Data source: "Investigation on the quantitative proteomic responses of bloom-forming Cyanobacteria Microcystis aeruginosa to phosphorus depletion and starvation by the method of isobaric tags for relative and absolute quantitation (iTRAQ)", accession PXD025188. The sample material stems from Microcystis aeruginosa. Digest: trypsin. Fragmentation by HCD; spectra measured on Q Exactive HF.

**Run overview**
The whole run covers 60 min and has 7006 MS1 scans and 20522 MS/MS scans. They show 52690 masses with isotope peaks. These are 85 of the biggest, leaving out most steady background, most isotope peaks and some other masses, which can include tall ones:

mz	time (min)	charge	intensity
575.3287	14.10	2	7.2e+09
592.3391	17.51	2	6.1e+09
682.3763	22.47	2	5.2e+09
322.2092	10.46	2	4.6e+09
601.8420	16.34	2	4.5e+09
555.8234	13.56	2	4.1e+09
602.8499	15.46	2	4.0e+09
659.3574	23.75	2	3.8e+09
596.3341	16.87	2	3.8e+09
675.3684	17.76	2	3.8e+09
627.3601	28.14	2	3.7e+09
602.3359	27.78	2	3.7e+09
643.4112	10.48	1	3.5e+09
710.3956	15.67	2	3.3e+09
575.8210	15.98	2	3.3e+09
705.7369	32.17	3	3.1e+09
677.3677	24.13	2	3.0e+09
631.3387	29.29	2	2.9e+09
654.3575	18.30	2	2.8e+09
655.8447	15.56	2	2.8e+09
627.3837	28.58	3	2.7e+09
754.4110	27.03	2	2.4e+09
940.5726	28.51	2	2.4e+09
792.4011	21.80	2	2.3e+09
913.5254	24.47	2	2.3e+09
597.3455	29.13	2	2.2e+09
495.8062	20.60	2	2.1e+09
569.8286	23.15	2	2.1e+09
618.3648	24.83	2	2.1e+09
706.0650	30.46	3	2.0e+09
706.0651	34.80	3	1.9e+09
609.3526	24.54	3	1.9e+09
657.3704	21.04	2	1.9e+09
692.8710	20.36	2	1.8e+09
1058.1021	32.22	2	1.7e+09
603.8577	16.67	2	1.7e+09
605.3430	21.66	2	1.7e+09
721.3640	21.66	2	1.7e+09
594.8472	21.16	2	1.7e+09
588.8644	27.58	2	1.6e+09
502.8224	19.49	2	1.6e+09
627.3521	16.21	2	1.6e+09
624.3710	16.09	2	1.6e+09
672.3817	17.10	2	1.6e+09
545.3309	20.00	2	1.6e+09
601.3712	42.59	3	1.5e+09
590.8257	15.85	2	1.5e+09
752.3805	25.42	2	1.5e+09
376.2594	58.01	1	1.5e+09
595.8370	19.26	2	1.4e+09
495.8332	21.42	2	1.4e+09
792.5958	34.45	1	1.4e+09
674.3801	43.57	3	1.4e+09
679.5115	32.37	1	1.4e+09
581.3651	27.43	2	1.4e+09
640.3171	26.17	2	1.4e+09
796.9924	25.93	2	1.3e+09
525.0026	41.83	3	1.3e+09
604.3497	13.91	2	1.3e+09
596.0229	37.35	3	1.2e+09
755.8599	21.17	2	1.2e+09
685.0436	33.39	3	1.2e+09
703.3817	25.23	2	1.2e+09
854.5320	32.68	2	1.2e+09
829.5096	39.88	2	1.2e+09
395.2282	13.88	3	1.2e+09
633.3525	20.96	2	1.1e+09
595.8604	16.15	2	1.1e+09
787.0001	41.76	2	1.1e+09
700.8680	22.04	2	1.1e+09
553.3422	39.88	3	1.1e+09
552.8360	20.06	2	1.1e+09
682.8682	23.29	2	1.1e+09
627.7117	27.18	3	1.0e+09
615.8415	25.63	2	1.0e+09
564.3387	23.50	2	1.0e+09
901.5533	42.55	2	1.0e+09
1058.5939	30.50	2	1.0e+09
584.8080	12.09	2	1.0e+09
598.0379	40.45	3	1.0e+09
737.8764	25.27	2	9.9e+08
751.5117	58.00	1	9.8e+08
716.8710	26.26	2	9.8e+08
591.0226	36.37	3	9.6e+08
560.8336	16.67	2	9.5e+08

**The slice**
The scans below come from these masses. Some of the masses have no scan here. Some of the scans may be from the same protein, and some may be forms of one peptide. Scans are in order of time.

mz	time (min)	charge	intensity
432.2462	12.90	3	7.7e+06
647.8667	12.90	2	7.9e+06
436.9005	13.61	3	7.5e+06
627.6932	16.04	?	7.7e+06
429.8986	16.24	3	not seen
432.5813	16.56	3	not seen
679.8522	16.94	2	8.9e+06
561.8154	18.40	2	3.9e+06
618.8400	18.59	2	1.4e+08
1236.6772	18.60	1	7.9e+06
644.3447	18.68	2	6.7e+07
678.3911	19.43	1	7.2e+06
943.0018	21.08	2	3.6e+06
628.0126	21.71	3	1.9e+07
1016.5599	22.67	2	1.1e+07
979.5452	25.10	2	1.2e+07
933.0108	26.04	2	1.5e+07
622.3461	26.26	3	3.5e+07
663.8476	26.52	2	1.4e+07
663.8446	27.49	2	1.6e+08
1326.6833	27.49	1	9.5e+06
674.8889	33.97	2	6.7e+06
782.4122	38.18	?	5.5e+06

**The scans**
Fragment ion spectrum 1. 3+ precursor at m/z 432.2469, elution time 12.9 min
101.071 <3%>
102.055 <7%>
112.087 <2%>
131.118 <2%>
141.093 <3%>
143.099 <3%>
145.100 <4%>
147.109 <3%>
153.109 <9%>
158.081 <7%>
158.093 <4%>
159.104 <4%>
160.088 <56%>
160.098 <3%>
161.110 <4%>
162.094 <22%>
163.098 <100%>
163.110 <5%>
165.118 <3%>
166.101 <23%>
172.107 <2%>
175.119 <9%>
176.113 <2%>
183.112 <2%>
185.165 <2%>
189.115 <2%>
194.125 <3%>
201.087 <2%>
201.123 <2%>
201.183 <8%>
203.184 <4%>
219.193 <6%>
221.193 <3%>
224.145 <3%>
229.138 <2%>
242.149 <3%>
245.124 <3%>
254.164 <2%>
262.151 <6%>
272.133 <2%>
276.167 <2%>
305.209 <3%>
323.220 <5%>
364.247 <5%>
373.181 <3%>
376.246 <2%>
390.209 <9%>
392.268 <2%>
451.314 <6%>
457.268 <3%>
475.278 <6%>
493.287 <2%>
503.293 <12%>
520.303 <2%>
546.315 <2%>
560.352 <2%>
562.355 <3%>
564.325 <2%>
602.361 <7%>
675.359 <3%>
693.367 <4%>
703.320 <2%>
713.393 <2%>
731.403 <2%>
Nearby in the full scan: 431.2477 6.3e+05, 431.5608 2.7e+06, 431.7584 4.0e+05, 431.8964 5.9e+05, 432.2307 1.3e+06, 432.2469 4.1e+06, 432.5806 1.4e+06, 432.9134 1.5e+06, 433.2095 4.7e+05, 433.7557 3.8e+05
Fragment annotation:
175.12	y1
262.15	y2
390.21	y3
503.29	y4
602.36	y5
731.40	y6
493.29	b2
564.33	b3
693.37	b4
158.09	y1-17
245.12	y2-17
373.18	y3-17
713.39	y6-18
475.28	b2-18
546.32	b3-18
675.36	b4-18
364.25	a1
101.07	imm. Q
102.06	imm. E
112.09	imm. R-17
Rank 1: [iTRAQ8plex]-STAEVIQSR
Probability: 99%

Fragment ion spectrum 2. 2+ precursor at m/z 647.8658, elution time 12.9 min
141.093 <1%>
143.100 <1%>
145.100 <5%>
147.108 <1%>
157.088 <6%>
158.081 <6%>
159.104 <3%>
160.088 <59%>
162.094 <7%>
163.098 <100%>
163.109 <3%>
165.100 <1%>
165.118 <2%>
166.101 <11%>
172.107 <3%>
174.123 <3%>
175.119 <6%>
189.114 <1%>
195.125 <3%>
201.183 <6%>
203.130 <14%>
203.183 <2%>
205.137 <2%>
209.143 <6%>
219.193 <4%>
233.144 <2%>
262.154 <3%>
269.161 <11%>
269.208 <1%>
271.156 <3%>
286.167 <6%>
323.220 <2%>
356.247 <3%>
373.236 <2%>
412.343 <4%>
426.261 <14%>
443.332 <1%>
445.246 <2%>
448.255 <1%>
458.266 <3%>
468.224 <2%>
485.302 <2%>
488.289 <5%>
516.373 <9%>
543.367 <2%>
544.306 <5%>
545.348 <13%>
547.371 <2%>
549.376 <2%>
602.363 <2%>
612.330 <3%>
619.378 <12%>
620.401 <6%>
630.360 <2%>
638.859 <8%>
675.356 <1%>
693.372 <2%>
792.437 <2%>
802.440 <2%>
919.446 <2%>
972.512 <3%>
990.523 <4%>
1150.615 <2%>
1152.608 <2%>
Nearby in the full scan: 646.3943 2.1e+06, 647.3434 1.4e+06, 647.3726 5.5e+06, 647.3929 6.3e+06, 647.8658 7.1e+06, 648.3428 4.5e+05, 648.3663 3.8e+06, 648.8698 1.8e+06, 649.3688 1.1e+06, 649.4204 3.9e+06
The same neutral mass as scan 1, in a different charge state and at about the same time. Recurring here: scan 1's b4, y1, y2 and y5.
Fragment annotation:
175.12	y1
262.15	y2
602.36	y5
802.44	y7
693.37	b4
792.44	b5
675.36	b4-18
638.86	parent-18^2
Rank 1: [iTRAQ8plex]-STAEVIQSR
Probability: 90%

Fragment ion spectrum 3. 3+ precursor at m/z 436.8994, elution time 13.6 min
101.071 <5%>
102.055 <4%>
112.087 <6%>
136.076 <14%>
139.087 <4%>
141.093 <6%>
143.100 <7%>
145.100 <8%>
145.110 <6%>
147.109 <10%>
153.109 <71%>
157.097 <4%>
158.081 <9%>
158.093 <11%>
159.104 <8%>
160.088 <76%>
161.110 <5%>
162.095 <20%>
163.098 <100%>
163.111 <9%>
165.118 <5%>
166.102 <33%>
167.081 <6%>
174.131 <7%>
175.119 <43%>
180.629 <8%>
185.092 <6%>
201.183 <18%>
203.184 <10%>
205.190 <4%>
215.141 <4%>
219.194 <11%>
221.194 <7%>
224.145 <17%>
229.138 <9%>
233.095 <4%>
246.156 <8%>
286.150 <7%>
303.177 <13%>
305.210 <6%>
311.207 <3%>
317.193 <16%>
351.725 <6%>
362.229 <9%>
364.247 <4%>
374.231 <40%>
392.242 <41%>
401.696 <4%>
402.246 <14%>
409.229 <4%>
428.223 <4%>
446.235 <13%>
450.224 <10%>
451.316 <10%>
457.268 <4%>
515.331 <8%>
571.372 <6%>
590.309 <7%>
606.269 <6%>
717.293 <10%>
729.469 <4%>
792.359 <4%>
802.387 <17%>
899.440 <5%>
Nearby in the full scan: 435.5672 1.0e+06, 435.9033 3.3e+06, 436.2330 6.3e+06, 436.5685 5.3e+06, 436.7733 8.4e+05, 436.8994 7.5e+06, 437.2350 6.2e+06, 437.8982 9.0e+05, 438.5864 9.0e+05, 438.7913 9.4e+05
Fragment annotation:
175.12	y1
246.16	y2
317.19	y3
446.24	y4
606.27	y5
392.24	b1
158.09	y1-17
428.22	y4-18
802.39	y7-18
401.70	y7-18^2
899.44	y8-18
450.22	y8-18^2
364.25	a1
102.06	imm. E
112.09	imm. R-17
Rank 1: [iTRAQ8plex]-SPLTC[Carbamidomethyl]EAAR
Probability: 99%

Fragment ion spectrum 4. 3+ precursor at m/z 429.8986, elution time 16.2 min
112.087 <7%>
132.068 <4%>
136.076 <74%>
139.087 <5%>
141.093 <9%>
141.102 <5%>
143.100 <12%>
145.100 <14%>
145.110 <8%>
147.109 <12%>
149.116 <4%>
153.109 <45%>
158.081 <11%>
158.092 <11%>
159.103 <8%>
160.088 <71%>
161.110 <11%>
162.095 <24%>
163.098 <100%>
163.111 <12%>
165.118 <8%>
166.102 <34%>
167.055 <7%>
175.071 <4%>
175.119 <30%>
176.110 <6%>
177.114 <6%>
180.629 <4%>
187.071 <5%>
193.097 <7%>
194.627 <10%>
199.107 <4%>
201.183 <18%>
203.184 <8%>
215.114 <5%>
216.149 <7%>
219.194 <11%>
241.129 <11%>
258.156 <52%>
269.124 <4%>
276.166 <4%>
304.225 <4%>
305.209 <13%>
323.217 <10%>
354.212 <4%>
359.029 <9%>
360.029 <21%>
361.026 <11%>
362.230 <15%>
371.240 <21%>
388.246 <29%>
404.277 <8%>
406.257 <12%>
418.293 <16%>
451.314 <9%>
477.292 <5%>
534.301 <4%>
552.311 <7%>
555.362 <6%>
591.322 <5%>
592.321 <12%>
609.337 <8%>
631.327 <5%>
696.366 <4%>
Fragment annotation:
175.12	y1
276.17	y2
552.31	y4
609.34	y5
696.37	y6
406.26	b1
477.29	b2
592.32	b3
158.09	y1-17
258.16	y2-18
371.24	y3-18
534.30	y4-18
591.32	y5-18
112.09	imm. R-17
136.08	imm. Y
305.21	tag ion
Rank 1: [iTRAQ8plex]-TADSGYLTR
Probability: 99%

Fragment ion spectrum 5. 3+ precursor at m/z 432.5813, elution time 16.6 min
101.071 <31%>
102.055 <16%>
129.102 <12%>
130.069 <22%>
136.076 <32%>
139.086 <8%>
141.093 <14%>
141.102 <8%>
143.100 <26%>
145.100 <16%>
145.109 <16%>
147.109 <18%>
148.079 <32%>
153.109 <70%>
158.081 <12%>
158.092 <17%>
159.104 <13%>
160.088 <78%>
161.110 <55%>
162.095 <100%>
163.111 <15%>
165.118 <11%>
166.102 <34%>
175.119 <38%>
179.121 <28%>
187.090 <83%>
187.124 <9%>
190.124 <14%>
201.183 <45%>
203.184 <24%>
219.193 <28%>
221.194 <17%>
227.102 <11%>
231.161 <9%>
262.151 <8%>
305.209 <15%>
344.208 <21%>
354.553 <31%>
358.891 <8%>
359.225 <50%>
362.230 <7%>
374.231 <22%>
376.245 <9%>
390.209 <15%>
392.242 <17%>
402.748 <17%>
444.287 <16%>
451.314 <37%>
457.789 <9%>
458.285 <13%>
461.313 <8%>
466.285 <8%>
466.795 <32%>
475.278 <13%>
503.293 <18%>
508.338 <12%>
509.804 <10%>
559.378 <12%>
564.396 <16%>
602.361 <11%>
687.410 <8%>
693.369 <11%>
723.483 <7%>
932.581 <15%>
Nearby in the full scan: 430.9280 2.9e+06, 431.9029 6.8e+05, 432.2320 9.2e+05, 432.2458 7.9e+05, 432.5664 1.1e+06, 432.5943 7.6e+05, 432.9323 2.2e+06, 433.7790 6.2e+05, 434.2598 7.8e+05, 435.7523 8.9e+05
Fragment annotation:
175.12	y1
262.15	y2
390.21	y3
503.29	y4
602.36	y5
392.24	b1
693.37	b4
158.09	y1-17
475.28	b2-18
101.07	imm. Q
102.06	imm. E
Rank 1: [iTRAQ8plex]-STAEVIQSR as its M+1 isotope
Probability: 90%

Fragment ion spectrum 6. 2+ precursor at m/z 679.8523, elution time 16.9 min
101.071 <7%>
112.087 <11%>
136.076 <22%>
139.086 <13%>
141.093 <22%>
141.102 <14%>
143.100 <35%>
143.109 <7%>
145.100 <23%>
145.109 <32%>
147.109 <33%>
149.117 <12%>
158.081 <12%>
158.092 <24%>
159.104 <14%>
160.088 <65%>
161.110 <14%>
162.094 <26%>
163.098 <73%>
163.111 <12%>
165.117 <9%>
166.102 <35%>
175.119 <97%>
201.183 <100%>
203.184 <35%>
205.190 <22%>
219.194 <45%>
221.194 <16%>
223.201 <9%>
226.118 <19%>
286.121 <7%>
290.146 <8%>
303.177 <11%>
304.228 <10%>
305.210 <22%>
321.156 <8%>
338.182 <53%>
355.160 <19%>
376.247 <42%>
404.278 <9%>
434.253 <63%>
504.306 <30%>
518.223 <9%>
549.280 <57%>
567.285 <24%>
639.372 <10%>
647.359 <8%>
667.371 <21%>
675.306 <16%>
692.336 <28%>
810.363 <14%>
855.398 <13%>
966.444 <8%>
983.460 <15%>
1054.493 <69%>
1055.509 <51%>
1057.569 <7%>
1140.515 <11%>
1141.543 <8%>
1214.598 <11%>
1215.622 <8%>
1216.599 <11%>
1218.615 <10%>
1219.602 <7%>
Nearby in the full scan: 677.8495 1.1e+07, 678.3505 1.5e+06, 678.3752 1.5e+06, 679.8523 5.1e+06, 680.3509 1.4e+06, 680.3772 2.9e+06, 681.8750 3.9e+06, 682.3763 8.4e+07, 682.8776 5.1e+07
Fragment annotation:
175.12	y1
338.18	y2
692.34	y5
855.40	y6
983.46	y7
376.25	b1
504.31	b2
667.37	b3
158.09	y1-17
321.16	y2-17
675.31	y5-17
639.37	a3
355.16	internal-PQE
518.22	internal-YPQE
101.07	imm. Q
112.09	imm. R-17
136.08	imm. Y
305.21	tag ion
Rank 1: [iTRAQ8plex]-AQYPQEYR
Probability: 99%

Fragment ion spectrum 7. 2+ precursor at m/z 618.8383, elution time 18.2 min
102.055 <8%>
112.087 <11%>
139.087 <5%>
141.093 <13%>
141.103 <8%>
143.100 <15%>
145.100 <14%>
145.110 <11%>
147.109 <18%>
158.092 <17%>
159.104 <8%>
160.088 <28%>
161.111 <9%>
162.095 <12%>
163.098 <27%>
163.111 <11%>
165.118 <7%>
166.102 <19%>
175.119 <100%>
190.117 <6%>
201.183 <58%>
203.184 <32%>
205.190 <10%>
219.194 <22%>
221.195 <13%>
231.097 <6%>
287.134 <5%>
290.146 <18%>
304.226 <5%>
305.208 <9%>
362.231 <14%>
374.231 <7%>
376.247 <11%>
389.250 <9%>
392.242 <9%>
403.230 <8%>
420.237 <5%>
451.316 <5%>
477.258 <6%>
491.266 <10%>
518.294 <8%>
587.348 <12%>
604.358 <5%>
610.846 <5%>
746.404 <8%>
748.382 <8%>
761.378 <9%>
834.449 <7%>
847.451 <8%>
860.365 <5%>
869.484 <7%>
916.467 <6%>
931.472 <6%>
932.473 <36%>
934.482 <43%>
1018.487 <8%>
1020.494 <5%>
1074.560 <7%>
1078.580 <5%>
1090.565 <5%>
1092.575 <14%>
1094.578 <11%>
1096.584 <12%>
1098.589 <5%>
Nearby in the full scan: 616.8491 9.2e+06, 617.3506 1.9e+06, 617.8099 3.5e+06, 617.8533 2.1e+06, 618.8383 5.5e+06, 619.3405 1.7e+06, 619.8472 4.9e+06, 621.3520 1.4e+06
Fragment annotation:
175.12	y1
403.23	y3
746.40	y6
362.23	b1
604.36	b3
834.45	b5
158.09	y1-17
287.13	y2-17
102.06	imm. E
112.09	imm. R-17
Rank 1: [iTRAQ8plex]-GEITEVER
Probability: 95%

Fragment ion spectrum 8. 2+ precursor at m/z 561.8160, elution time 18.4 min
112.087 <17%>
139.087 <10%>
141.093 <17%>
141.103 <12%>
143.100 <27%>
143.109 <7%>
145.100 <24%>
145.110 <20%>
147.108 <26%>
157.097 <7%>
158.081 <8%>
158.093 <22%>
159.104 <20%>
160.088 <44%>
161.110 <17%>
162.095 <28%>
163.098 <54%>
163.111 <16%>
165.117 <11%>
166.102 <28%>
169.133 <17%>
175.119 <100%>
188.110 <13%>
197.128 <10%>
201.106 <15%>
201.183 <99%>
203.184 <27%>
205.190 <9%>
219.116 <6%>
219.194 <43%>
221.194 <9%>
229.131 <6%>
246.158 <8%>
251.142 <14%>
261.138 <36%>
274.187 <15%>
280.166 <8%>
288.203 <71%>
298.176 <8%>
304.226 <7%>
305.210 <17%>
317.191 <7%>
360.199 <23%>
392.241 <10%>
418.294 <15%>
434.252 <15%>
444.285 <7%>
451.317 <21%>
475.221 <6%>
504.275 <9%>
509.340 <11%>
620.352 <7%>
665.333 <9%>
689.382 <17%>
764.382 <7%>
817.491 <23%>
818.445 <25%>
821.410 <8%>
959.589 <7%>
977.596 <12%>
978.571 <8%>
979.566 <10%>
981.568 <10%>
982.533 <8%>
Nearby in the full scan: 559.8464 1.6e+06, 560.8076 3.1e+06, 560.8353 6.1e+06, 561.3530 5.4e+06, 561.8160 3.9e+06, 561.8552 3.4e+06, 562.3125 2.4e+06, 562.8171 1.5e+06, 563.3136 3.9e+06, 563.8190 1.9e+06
Fragment annotation:
175.12	y1
246.16	y2
689.38	y6
434.25	b1
665.33	b3
764.38	b4
158.09	y1-17
229.13	y2-17
112.09	imm. R-17
Rank 1: [iTRAQ8plex]-EAC[Carbamidomethyl]VLAR
Probability: 99%

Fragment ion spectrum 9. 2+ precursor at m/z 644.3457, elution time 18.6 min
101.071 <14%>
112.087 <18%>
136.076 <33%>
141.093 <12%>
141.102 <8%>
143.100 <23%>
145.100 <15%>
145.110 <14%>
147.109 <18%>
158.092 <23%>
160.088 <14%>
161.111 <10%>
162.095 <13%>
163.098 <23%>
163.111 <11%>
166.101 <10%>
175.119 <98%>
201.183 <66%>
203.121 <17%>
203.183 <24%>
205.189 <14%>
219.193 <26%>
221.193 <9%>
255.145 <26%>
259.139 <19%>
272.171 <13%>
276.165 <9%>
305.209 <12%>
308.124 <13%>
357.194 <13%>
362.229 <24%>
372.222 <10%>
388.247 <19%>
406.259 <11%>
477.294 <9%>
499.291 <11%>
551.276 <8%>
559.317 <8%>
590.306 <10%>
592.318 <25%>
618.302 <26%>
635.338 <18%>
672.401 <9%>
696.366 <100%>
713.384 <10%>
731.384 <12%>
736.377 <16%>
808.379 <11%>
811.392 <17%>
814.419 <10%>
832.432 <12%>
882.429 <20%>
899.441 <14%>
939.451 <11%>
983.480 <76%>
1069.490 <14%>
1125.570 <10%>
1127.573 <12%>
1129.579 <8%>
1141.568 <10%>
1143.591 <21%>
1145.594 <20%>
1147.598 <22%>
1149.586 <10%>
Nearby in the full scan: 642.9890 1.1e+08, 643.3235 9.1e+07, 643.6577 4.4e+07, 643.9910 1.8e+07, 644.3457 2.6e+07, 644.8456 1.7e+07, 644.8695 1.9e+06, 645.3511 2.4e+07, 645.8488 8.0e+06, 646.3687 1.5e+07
The same neutral mass as scan 4, at another charge, but 2 min later. Shared peaks include scan 4's b1, b2, b3, y1, y2 and y6.
Fragment annotation:
175.12	y1
276.17	y2
696.37	y6
811.39	y7
882.43	y8
406.26	b1
477.29	b2
592.32	b3
736.38	b5
899.44	b6
158.09	y1-17
259.14	y2-17
372.22	y3-17
635.34	parent-18^2
308.12	internal-SGY
112.09	imm. R-17
136.08	imm. Y
305.21	tag ion
Rank 1: [iTRAQ8plex]-TADSGYLTR
Probability: 99%

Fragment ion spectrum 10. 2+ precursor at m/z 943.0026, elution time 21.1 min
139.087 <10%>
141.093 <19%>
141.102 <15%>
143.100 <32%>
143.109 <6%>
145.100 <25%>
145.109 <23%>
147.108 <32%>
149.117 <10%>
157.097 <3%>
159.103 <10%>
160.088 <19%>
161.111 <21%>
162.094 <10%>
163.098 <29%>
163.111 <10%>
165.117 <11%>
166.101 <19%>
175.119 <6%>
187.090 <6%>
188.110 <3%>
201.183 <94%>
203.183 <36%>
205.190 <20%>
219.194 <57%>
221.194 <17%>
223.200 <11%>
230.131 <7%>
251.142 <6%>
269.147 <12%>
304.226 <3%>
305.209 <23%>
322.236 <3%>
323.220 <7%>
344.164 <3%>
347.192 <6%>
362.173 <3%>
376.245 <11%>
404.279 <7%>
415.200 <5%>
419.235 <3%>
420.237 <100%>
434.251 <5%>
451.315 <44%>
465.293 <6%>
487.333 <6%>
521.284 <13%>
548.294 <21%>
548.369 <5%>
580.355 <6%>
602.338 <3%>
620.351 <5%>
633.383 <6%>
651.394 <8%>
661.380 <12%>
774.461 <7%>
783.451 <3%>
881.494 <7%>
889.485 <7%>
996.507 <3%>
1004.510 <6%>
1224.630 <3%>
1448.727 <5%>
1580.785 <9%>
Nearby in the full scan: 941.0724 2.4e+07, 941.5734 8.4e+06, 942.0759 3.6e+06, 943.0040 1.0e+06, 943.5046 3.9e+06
Fragment annotation:
451.32	y1
580.36	y2
651.39	y3
996.51	y6
1224.63	y8
420.24	b1
548.29	b2
661.38	b3
774.46	b4
889.49	b5
1004.51	b6
1448.73	y10-17
633.38	a3
305.21	tag ion
Rank 1: [iTRAQ8plex]-N[Deamidated]QIIDDETAEK[iTRAQ8plex]
Probability: 99%

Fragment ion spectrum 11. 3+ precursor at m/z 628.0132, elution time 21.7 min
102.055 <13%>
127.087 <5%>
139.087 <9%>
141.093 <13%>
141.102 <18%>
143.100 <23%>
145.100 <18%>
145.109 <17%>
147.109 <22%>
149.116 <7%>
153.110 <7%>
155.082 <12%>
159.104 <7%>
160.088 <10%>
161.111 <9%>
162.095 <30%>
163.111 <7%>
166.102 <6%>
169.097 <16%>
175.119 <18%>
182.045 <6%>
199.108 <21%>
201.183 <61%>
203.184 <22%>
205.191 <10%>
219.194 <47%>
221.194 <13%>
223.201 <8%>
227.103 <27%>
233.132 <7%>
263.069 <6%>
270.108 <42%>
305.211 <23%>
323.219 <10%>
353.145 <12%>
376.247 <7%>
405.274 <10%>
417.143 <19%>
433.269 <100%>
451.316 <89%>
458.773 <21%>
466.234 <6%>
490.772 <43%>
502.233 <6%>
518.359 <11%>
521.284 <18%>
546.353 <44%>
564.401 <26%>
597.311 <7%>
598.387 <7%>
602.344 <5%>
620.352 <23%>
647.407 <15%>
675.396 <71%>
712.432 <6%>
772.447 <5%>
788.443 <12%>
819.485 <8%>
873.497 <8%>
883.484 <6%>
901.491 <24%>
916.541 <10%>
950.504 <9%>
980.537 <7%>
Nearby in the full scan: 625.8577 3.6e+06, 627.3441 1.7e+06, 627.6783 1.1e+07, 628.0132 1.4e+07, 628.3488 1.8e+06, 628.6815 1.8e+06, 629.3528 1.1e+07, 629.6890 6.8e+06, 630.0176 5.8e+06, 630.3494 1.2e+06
Fragment annotation:
451.32	y1
564.40	y2
883.48	y5
980.54	y6
490.77	y6^2
433.27	b1
546.35	b2
675.40	b3
772.45	b4
901.49	b5
819.49	y5-64
916.54	y6-64
458.77	y6-64^2
405.27	a1
518.36	a2
647.41	a3
873.50	a5
270.11	internal-PGD
417.14	internal-PGDM[Oxidation]
102.06	imm. E
305.21	tag ion
Rank 1: [iTRAQ8plex]-QLEPEPGDM[Oxidation]LK[iTRAQ8plex] as its M+1 isotope
Probability: 99%

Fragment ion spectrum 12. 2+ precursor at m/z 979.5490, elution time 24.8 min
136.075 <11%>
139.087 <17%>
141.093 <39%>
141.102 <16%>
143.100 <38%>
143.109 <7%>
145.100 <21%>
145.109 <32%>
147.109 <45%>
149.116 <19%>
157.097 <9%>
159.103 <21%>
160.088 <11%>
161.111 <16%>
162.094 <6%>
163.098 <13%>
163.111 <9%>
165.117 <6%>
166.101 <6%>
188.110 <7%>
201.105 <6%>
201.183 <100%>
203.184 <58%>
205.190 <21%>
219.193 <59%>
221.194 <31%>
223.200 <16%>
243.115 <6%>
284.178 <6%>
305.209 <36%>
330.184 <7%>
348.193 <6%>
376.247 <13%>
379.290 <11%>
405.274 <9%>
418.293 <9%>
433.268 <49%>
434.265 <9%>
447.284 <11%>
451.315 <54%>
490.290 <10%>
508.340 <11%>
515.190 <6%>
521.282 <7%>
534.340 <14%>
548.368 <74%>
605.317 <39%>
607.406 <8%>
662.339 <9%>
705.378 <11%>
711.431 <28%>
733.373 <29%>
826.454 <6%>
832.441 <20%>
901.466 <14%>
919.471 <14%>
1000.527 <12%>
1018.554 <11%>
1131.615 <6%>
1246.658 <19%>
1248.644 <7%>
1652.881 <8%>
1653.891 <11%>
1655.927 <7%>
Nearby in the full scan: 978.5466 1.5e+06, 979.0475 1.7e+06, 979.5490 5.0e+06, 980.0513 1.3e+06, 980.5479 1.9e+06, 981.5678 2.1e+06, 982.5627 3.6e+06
Fragment annotation:
451.32	y1
548.37	y2
711.43	y3
826.45	y4
433.27	b1
490.29	b2
605.32	b3
662.34	b4
733.37	b5
832.44	b6
919.47	b7
1131.62	b9
1246.66	b10
901.47	b7-18
1000.53	b8-18
405.27	a1
705.38	a5
136.08	imm. Y
305.21	tag ion
Rank 1: [iTRAQ8plex]-QGN[Deamidated]GAVSVIDYPK[iTRAQ8plex] as its M+1 isotope
Probability: 90%

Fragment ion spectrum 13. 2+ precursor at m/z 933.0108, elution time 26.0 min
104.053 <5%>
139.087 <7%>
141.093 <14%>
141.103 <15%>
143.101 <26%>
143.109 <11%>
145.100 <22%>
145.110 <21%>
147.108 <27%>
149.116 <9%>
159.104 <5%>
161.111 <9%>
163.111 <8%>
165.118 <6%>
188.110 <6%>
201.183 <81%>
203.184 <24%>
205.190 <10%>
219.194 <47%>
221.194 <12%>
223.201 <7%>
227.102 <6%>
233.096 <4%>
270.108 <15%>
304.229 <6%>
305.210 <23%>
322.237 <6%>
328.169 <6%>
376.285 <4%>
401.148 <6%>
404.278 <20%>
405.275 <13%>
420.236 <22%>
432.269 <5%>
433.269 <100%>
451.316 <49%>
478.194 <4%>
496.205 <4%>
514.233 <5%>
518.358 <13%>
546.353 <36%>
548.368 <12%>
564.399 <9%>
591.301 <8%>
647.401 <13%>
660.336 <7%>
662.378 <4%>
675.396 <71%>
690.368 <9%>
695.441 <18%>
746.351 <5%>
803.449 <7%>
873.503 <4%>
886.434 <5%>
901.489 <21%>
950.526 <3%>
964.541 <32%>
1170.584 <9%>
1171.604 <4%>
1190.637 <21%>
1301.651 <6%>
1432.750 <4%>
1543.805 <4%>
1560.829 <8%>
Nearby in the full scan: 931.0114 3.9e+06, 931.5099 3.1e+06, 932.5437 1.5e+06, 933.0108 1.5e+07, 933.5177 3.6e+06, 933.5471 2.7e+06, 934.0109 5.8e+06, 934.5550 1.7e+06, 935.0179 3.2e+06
Fragment annotation:
451.32	y1
564.40	y2
695.44	y3
964.54	y6
1190.64	y8
660.34	y9^2
1432.75	y10
433.27	b1
546.35	b2
675.40	b3
901.49	b5
1170.58	b8
405.28	a1
518.36	a2
647.40	a3
227.10	internal-EP
270.11	internal-PGD
401.15	internal-PGDM
496.21	internal-PEPGD
514.23	internal-PGDML
104.05	imm. M
305.21	tag ion
Rank 1: [iTRAQ8plex]-QLEPEPGDMLK[iTRAQ8plex]
Probability: 90%

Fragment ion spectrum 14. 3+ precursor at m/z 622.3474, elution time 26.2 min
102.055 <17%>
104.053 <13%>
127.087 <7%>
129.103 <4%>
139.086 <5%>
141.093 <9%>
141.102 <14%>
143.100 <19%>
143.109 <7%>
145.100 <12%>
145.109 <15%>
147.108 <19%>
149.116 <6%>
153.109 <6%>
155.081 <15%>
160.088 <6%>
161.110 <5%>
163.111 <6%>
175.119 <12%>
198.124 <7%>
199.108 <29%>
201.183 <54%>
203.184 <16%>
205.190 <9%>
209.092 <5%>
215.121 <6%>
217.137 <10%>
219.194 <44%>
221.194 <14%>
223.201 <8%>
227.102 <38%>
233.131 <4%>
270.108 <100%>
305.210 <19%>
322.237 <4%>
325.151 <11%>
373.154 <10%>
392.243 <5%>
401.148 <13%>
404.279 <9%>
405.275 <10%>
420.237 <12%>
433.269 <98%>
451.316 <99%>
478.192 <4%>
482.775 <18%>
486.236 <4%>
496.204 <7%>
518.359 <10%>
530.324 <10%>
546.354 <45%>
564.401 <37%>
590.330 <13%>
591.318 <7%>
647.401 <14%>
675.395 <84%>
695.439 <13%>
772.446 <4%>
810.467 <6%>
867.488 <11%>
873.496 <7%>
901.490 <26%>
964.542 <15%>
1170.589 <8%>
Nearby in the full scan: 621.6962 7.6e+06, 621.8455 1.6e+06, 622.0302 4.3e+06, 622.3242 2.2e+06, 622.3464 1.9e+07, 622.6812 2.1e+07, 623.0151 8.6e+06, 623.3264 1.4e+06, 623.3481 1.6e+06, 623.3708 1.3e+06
The same neutral mass as scan 13, in a different charge state and at about the same time. Shared peaks include scan 13's b2, b3, b5, b8, y1, y2, y3 and y6.
Fragment annotation:
451.32	y1
564.40	y2
695.44	y3
810.47	y4
867.49	y5
964.54	y6
482.78	y6^2
433.27	b1
546.35	b2
675.40	b3
772.45	b4
901.49	b5
1170.59	b8
405.28	a1
518.36	a2
647.40	a3
873.50	a5
127.09	internal-PG-28
155.08	internal-PG
199.11	internal-EP-28
209.09	internal-EP-18
227.10	internal-EP
270.11	internal-PGD
401.15	internal-PGDM
496.20	internal-PEPGD
102.06	imm. E
104.05	imm. M
305.21	tag ion
Rank 1: [iTRAQ8plex]-QLEPEPGDMLK[iTRAQ8plex]
Probability: 99%

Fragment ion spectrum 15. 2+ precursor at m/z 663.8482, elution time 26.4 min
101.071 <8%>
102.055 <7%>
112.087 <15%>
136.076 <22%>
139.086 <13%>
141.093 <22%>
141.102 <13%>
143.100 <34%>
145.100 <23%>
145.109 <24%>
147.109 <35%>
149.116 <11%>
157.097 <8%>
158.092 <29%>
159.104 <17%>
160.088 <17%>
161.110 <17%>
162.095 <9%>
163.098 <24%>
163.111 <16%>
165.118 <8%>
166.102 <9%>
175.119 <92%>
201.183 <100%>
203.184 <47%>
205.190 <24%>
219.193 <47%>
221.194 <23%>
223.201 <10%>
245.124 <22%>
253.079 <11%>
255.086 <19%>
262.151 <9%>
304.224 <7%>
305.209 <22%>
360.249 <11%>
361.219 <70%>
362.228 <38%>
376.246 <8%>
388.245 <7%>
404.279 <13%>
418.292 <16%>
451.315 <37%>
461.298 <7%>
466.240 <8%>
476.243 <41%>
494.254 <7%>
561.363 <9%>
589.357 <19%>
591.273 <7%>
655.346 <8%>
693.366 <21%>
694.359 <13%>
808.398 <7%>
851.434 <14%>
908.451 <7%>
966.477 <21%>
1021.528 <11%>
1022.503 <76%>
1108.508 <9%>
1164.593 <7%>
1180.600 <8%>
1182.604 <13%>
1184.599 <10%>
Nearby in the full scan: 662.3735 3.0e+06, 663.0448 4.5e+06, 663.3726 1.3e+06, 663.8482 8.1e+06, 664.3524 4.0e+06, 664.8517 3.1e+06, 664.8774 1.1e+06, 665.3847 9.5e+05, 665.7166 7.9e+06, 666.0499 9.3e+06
Fragment annotation:
175.12	y1
262.15	y2
361.22	y3
476.24	y4
591.27	y5
851.43	y7
362.23	b1
589.36	b3
966.48	b6
158.09	y1-17
245.12	y2-17
561.36	a3
655.35	parent-17^2
112.09	imm. R-17
Rank 1: [iTRAQ8plex]-GNLFDDVSR
Probability: 99%

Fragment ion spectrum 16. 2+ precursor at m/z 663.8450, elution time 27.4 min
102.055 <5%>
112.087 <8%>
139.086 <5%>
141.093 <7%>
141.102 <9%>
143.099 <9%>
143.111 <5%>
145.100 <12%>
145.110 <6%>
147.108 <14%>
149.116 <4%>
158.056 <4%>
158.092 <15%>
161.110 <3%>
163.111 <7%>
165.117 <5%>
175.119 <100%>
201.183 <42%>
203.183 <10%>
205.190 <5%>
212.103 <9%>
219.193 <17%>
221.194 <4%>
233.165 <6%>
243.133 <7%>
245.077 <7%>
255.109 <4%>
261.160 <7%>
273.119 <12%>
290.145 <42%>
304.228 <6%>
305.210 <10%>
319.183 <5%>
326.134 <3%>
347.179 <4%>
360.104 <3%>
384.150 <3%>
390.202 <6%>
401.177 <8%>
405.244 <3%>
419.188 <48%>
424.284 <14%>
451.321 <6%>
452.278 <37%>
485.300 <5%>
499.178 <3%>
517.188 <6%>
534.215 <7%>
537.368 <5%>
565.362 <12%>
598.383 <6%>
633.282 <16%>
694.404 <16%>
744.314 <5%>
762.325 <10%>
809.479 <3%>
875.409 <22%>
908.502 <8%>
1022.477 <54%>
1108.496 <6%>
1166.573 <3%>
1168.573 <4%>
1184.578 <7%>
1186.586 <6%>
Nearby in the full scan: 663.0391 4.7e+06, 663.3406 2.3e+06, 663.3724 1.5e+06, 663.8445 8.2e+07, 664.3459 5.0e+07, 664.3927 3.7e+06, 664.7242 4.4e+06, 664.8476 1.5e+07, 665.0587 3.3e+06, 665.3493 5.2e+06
Fragment annotation:
175.12	y1
290.15	y2
419.19	y3
534.22	y4
633.28	y5
762.33	y6
875.41	y7
452.28	b1
565.36	b2
694.40	b3
908.50	b5
158.09	y1-17
273.12	y2-17
401.18	y3-18
517.19	y4-17
744.31	y6-18
424.28	a1
537.37	a2
243.13	internal-LE
245.08	internal-DE
360.10	internal-DED
102.06	imm. E
112.09	imm. R-17
305.21	tag ion
Rank 1: [iTRAQ8plex]-FLEVDEDR
Probability: 99%

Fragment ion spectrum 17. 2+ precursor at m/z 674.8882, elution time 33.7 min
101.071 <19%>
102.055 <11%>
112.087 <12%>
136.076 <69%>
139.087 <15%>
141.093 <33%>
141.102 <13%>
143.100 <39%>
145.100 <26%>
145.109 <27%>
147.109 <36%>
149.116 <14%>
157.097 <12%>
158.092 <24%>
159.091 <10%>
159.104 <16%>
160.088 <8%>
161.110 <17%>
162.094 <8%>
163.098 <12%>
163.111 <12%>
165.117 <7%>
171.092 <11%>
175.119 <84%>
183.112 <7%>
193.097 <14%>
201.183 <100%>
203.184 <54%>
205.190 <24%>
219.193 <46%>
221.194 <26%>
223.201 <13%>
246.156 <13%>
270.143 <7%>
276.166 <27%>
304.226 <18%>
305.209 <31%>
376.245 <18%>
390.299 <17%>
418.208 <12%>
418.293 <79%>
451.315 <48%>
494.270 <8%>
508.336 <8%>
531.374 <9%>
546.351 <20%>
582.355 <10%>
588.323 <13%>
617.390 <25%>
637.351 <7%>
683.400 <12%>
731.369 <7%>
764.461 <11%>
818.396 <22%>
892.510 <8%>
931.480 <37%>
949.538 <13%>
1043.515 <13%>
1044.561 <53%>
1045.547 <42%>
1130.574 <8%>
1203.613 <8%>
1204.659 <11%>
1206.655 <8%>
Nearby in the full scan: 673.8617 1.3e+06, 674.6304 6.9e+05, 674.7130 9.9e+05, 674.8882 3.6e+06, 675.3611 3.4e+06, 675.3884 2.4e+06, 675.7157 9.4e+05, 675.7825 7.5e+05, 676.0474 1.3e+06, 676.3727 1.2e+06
Fragment annotation:
175.12	y1
418.21	y3
731.37	y6
818.40	y7
931.48	y8
418.29	b1
531.37	b2
158.09	y1-17
390.30	a1
102.06	imm. E
112.09	imm. R-17
305.21	tag ion
Rank 1: [iTRAQ8plex]-LISALENER
Probability: 75%

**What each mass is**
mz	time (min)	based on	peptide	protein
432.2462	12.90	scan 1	[iTRAQ8plex]-STAEVIQSR	Phosphoglycerate mutase (B0JPB0)
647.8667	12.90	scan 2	[iTRAQ8plex]-STAEVIQSR	Phosphoglycerate mutase (B0JPB0)
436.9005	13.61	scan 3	[iTRAQ8plex]-SPLTC[Carbamidomethyl]EAAR	rpoC2
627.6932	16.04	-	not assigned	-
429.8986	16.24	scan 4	[iTRAQ8plex]-TADSGYLTR	rpoC2
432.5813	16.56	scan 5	[iTRAQ8plex]-STAEVIQSR as its M+1 isotope	Phosphoglycerate mutase (B0JPB0)
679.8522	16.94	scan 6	[iTRAQ8plex]-AQYPQEYR	Phosphoglycerate mutase (B0JPB0)
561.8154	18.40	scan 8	[iTRAQ8plex]-EAC[Carbamidomethyl]VLAR	rpoC2
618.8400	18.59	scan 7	[iTRAQ8plex]-GEITEVER	rpoC2
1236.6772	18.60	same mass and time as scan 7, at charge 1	[iTRAQ8plex]-GEITEVER	rpoC2
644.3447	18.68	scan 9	[iTRAQ8plex]-TADSGYLTR	rpoC2
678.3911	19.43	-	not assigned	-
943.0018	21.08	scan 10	[iTRAQ8plex]-N[Deamidated]QIIDDETAEK[iTRAQ8plex]	rpoC2
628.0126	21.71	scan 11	[iTRAQ8plex]-QLEPEPGDM[Oxidation]LK[iTRAQ8plex] as its M+1 isotope	rps1
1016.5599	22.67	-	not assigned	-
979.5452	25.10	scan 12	[iTRAQ8plex]-QGN[Deamidated]GAVSVIDYPK[iTRAQ8plex] as its M+1 isotope	Phosphoglycerate mutase (B0JPB0)
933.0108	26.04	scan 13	[iTRAQ8plex]-QLEPEPGDMLK[iTRAQ8plex]	rps1
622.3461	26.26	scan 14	[iTRAQ8plex]-QLEPEPGDMLK[iTRAQ8plex]	rps1
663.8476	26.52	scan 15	[iTRAQ8plex]-GNLFDDVSR	TIGR04376 family protein (B0JJK2)
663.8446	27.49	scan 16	[iTRAQ8plex]-FLEVDEDR	rps1
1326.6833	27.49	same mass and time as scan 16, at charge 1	[iTRAQ8plex]-FLEVDEDR	rps1
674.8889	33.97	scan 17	[iTRAQ8plex]-LISALENER (uncertain)	TIGR04376 family protein (B0JJK2), if the peptide is right
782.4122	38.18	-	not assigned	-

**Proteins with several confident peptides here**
- Scans 1, 2, 5, 6 and 12: 3 peptides of Phosphoglycerate mutase (MAE_05990, B0JPB0). These scans cover residues 59-67, 98-105 and 399-411 of its 441 residues.
- Scans 3, 4, 7, 8, 9 and 10: 5 peptides of DNA-directed RNA polymerase subunit beta' (rpoC2, B0JGK8). These scans cover residues 82-89, 189-197, 258-268, 280-288 and 996-1002 of its 1334 residues.
- Scans 11, 13, 14 and 16: 2 peptides of 30S ribosomal protein S1 (rps1, B0JTB0). These scans cover residues 168-175 and 266-276 of its 330 residues.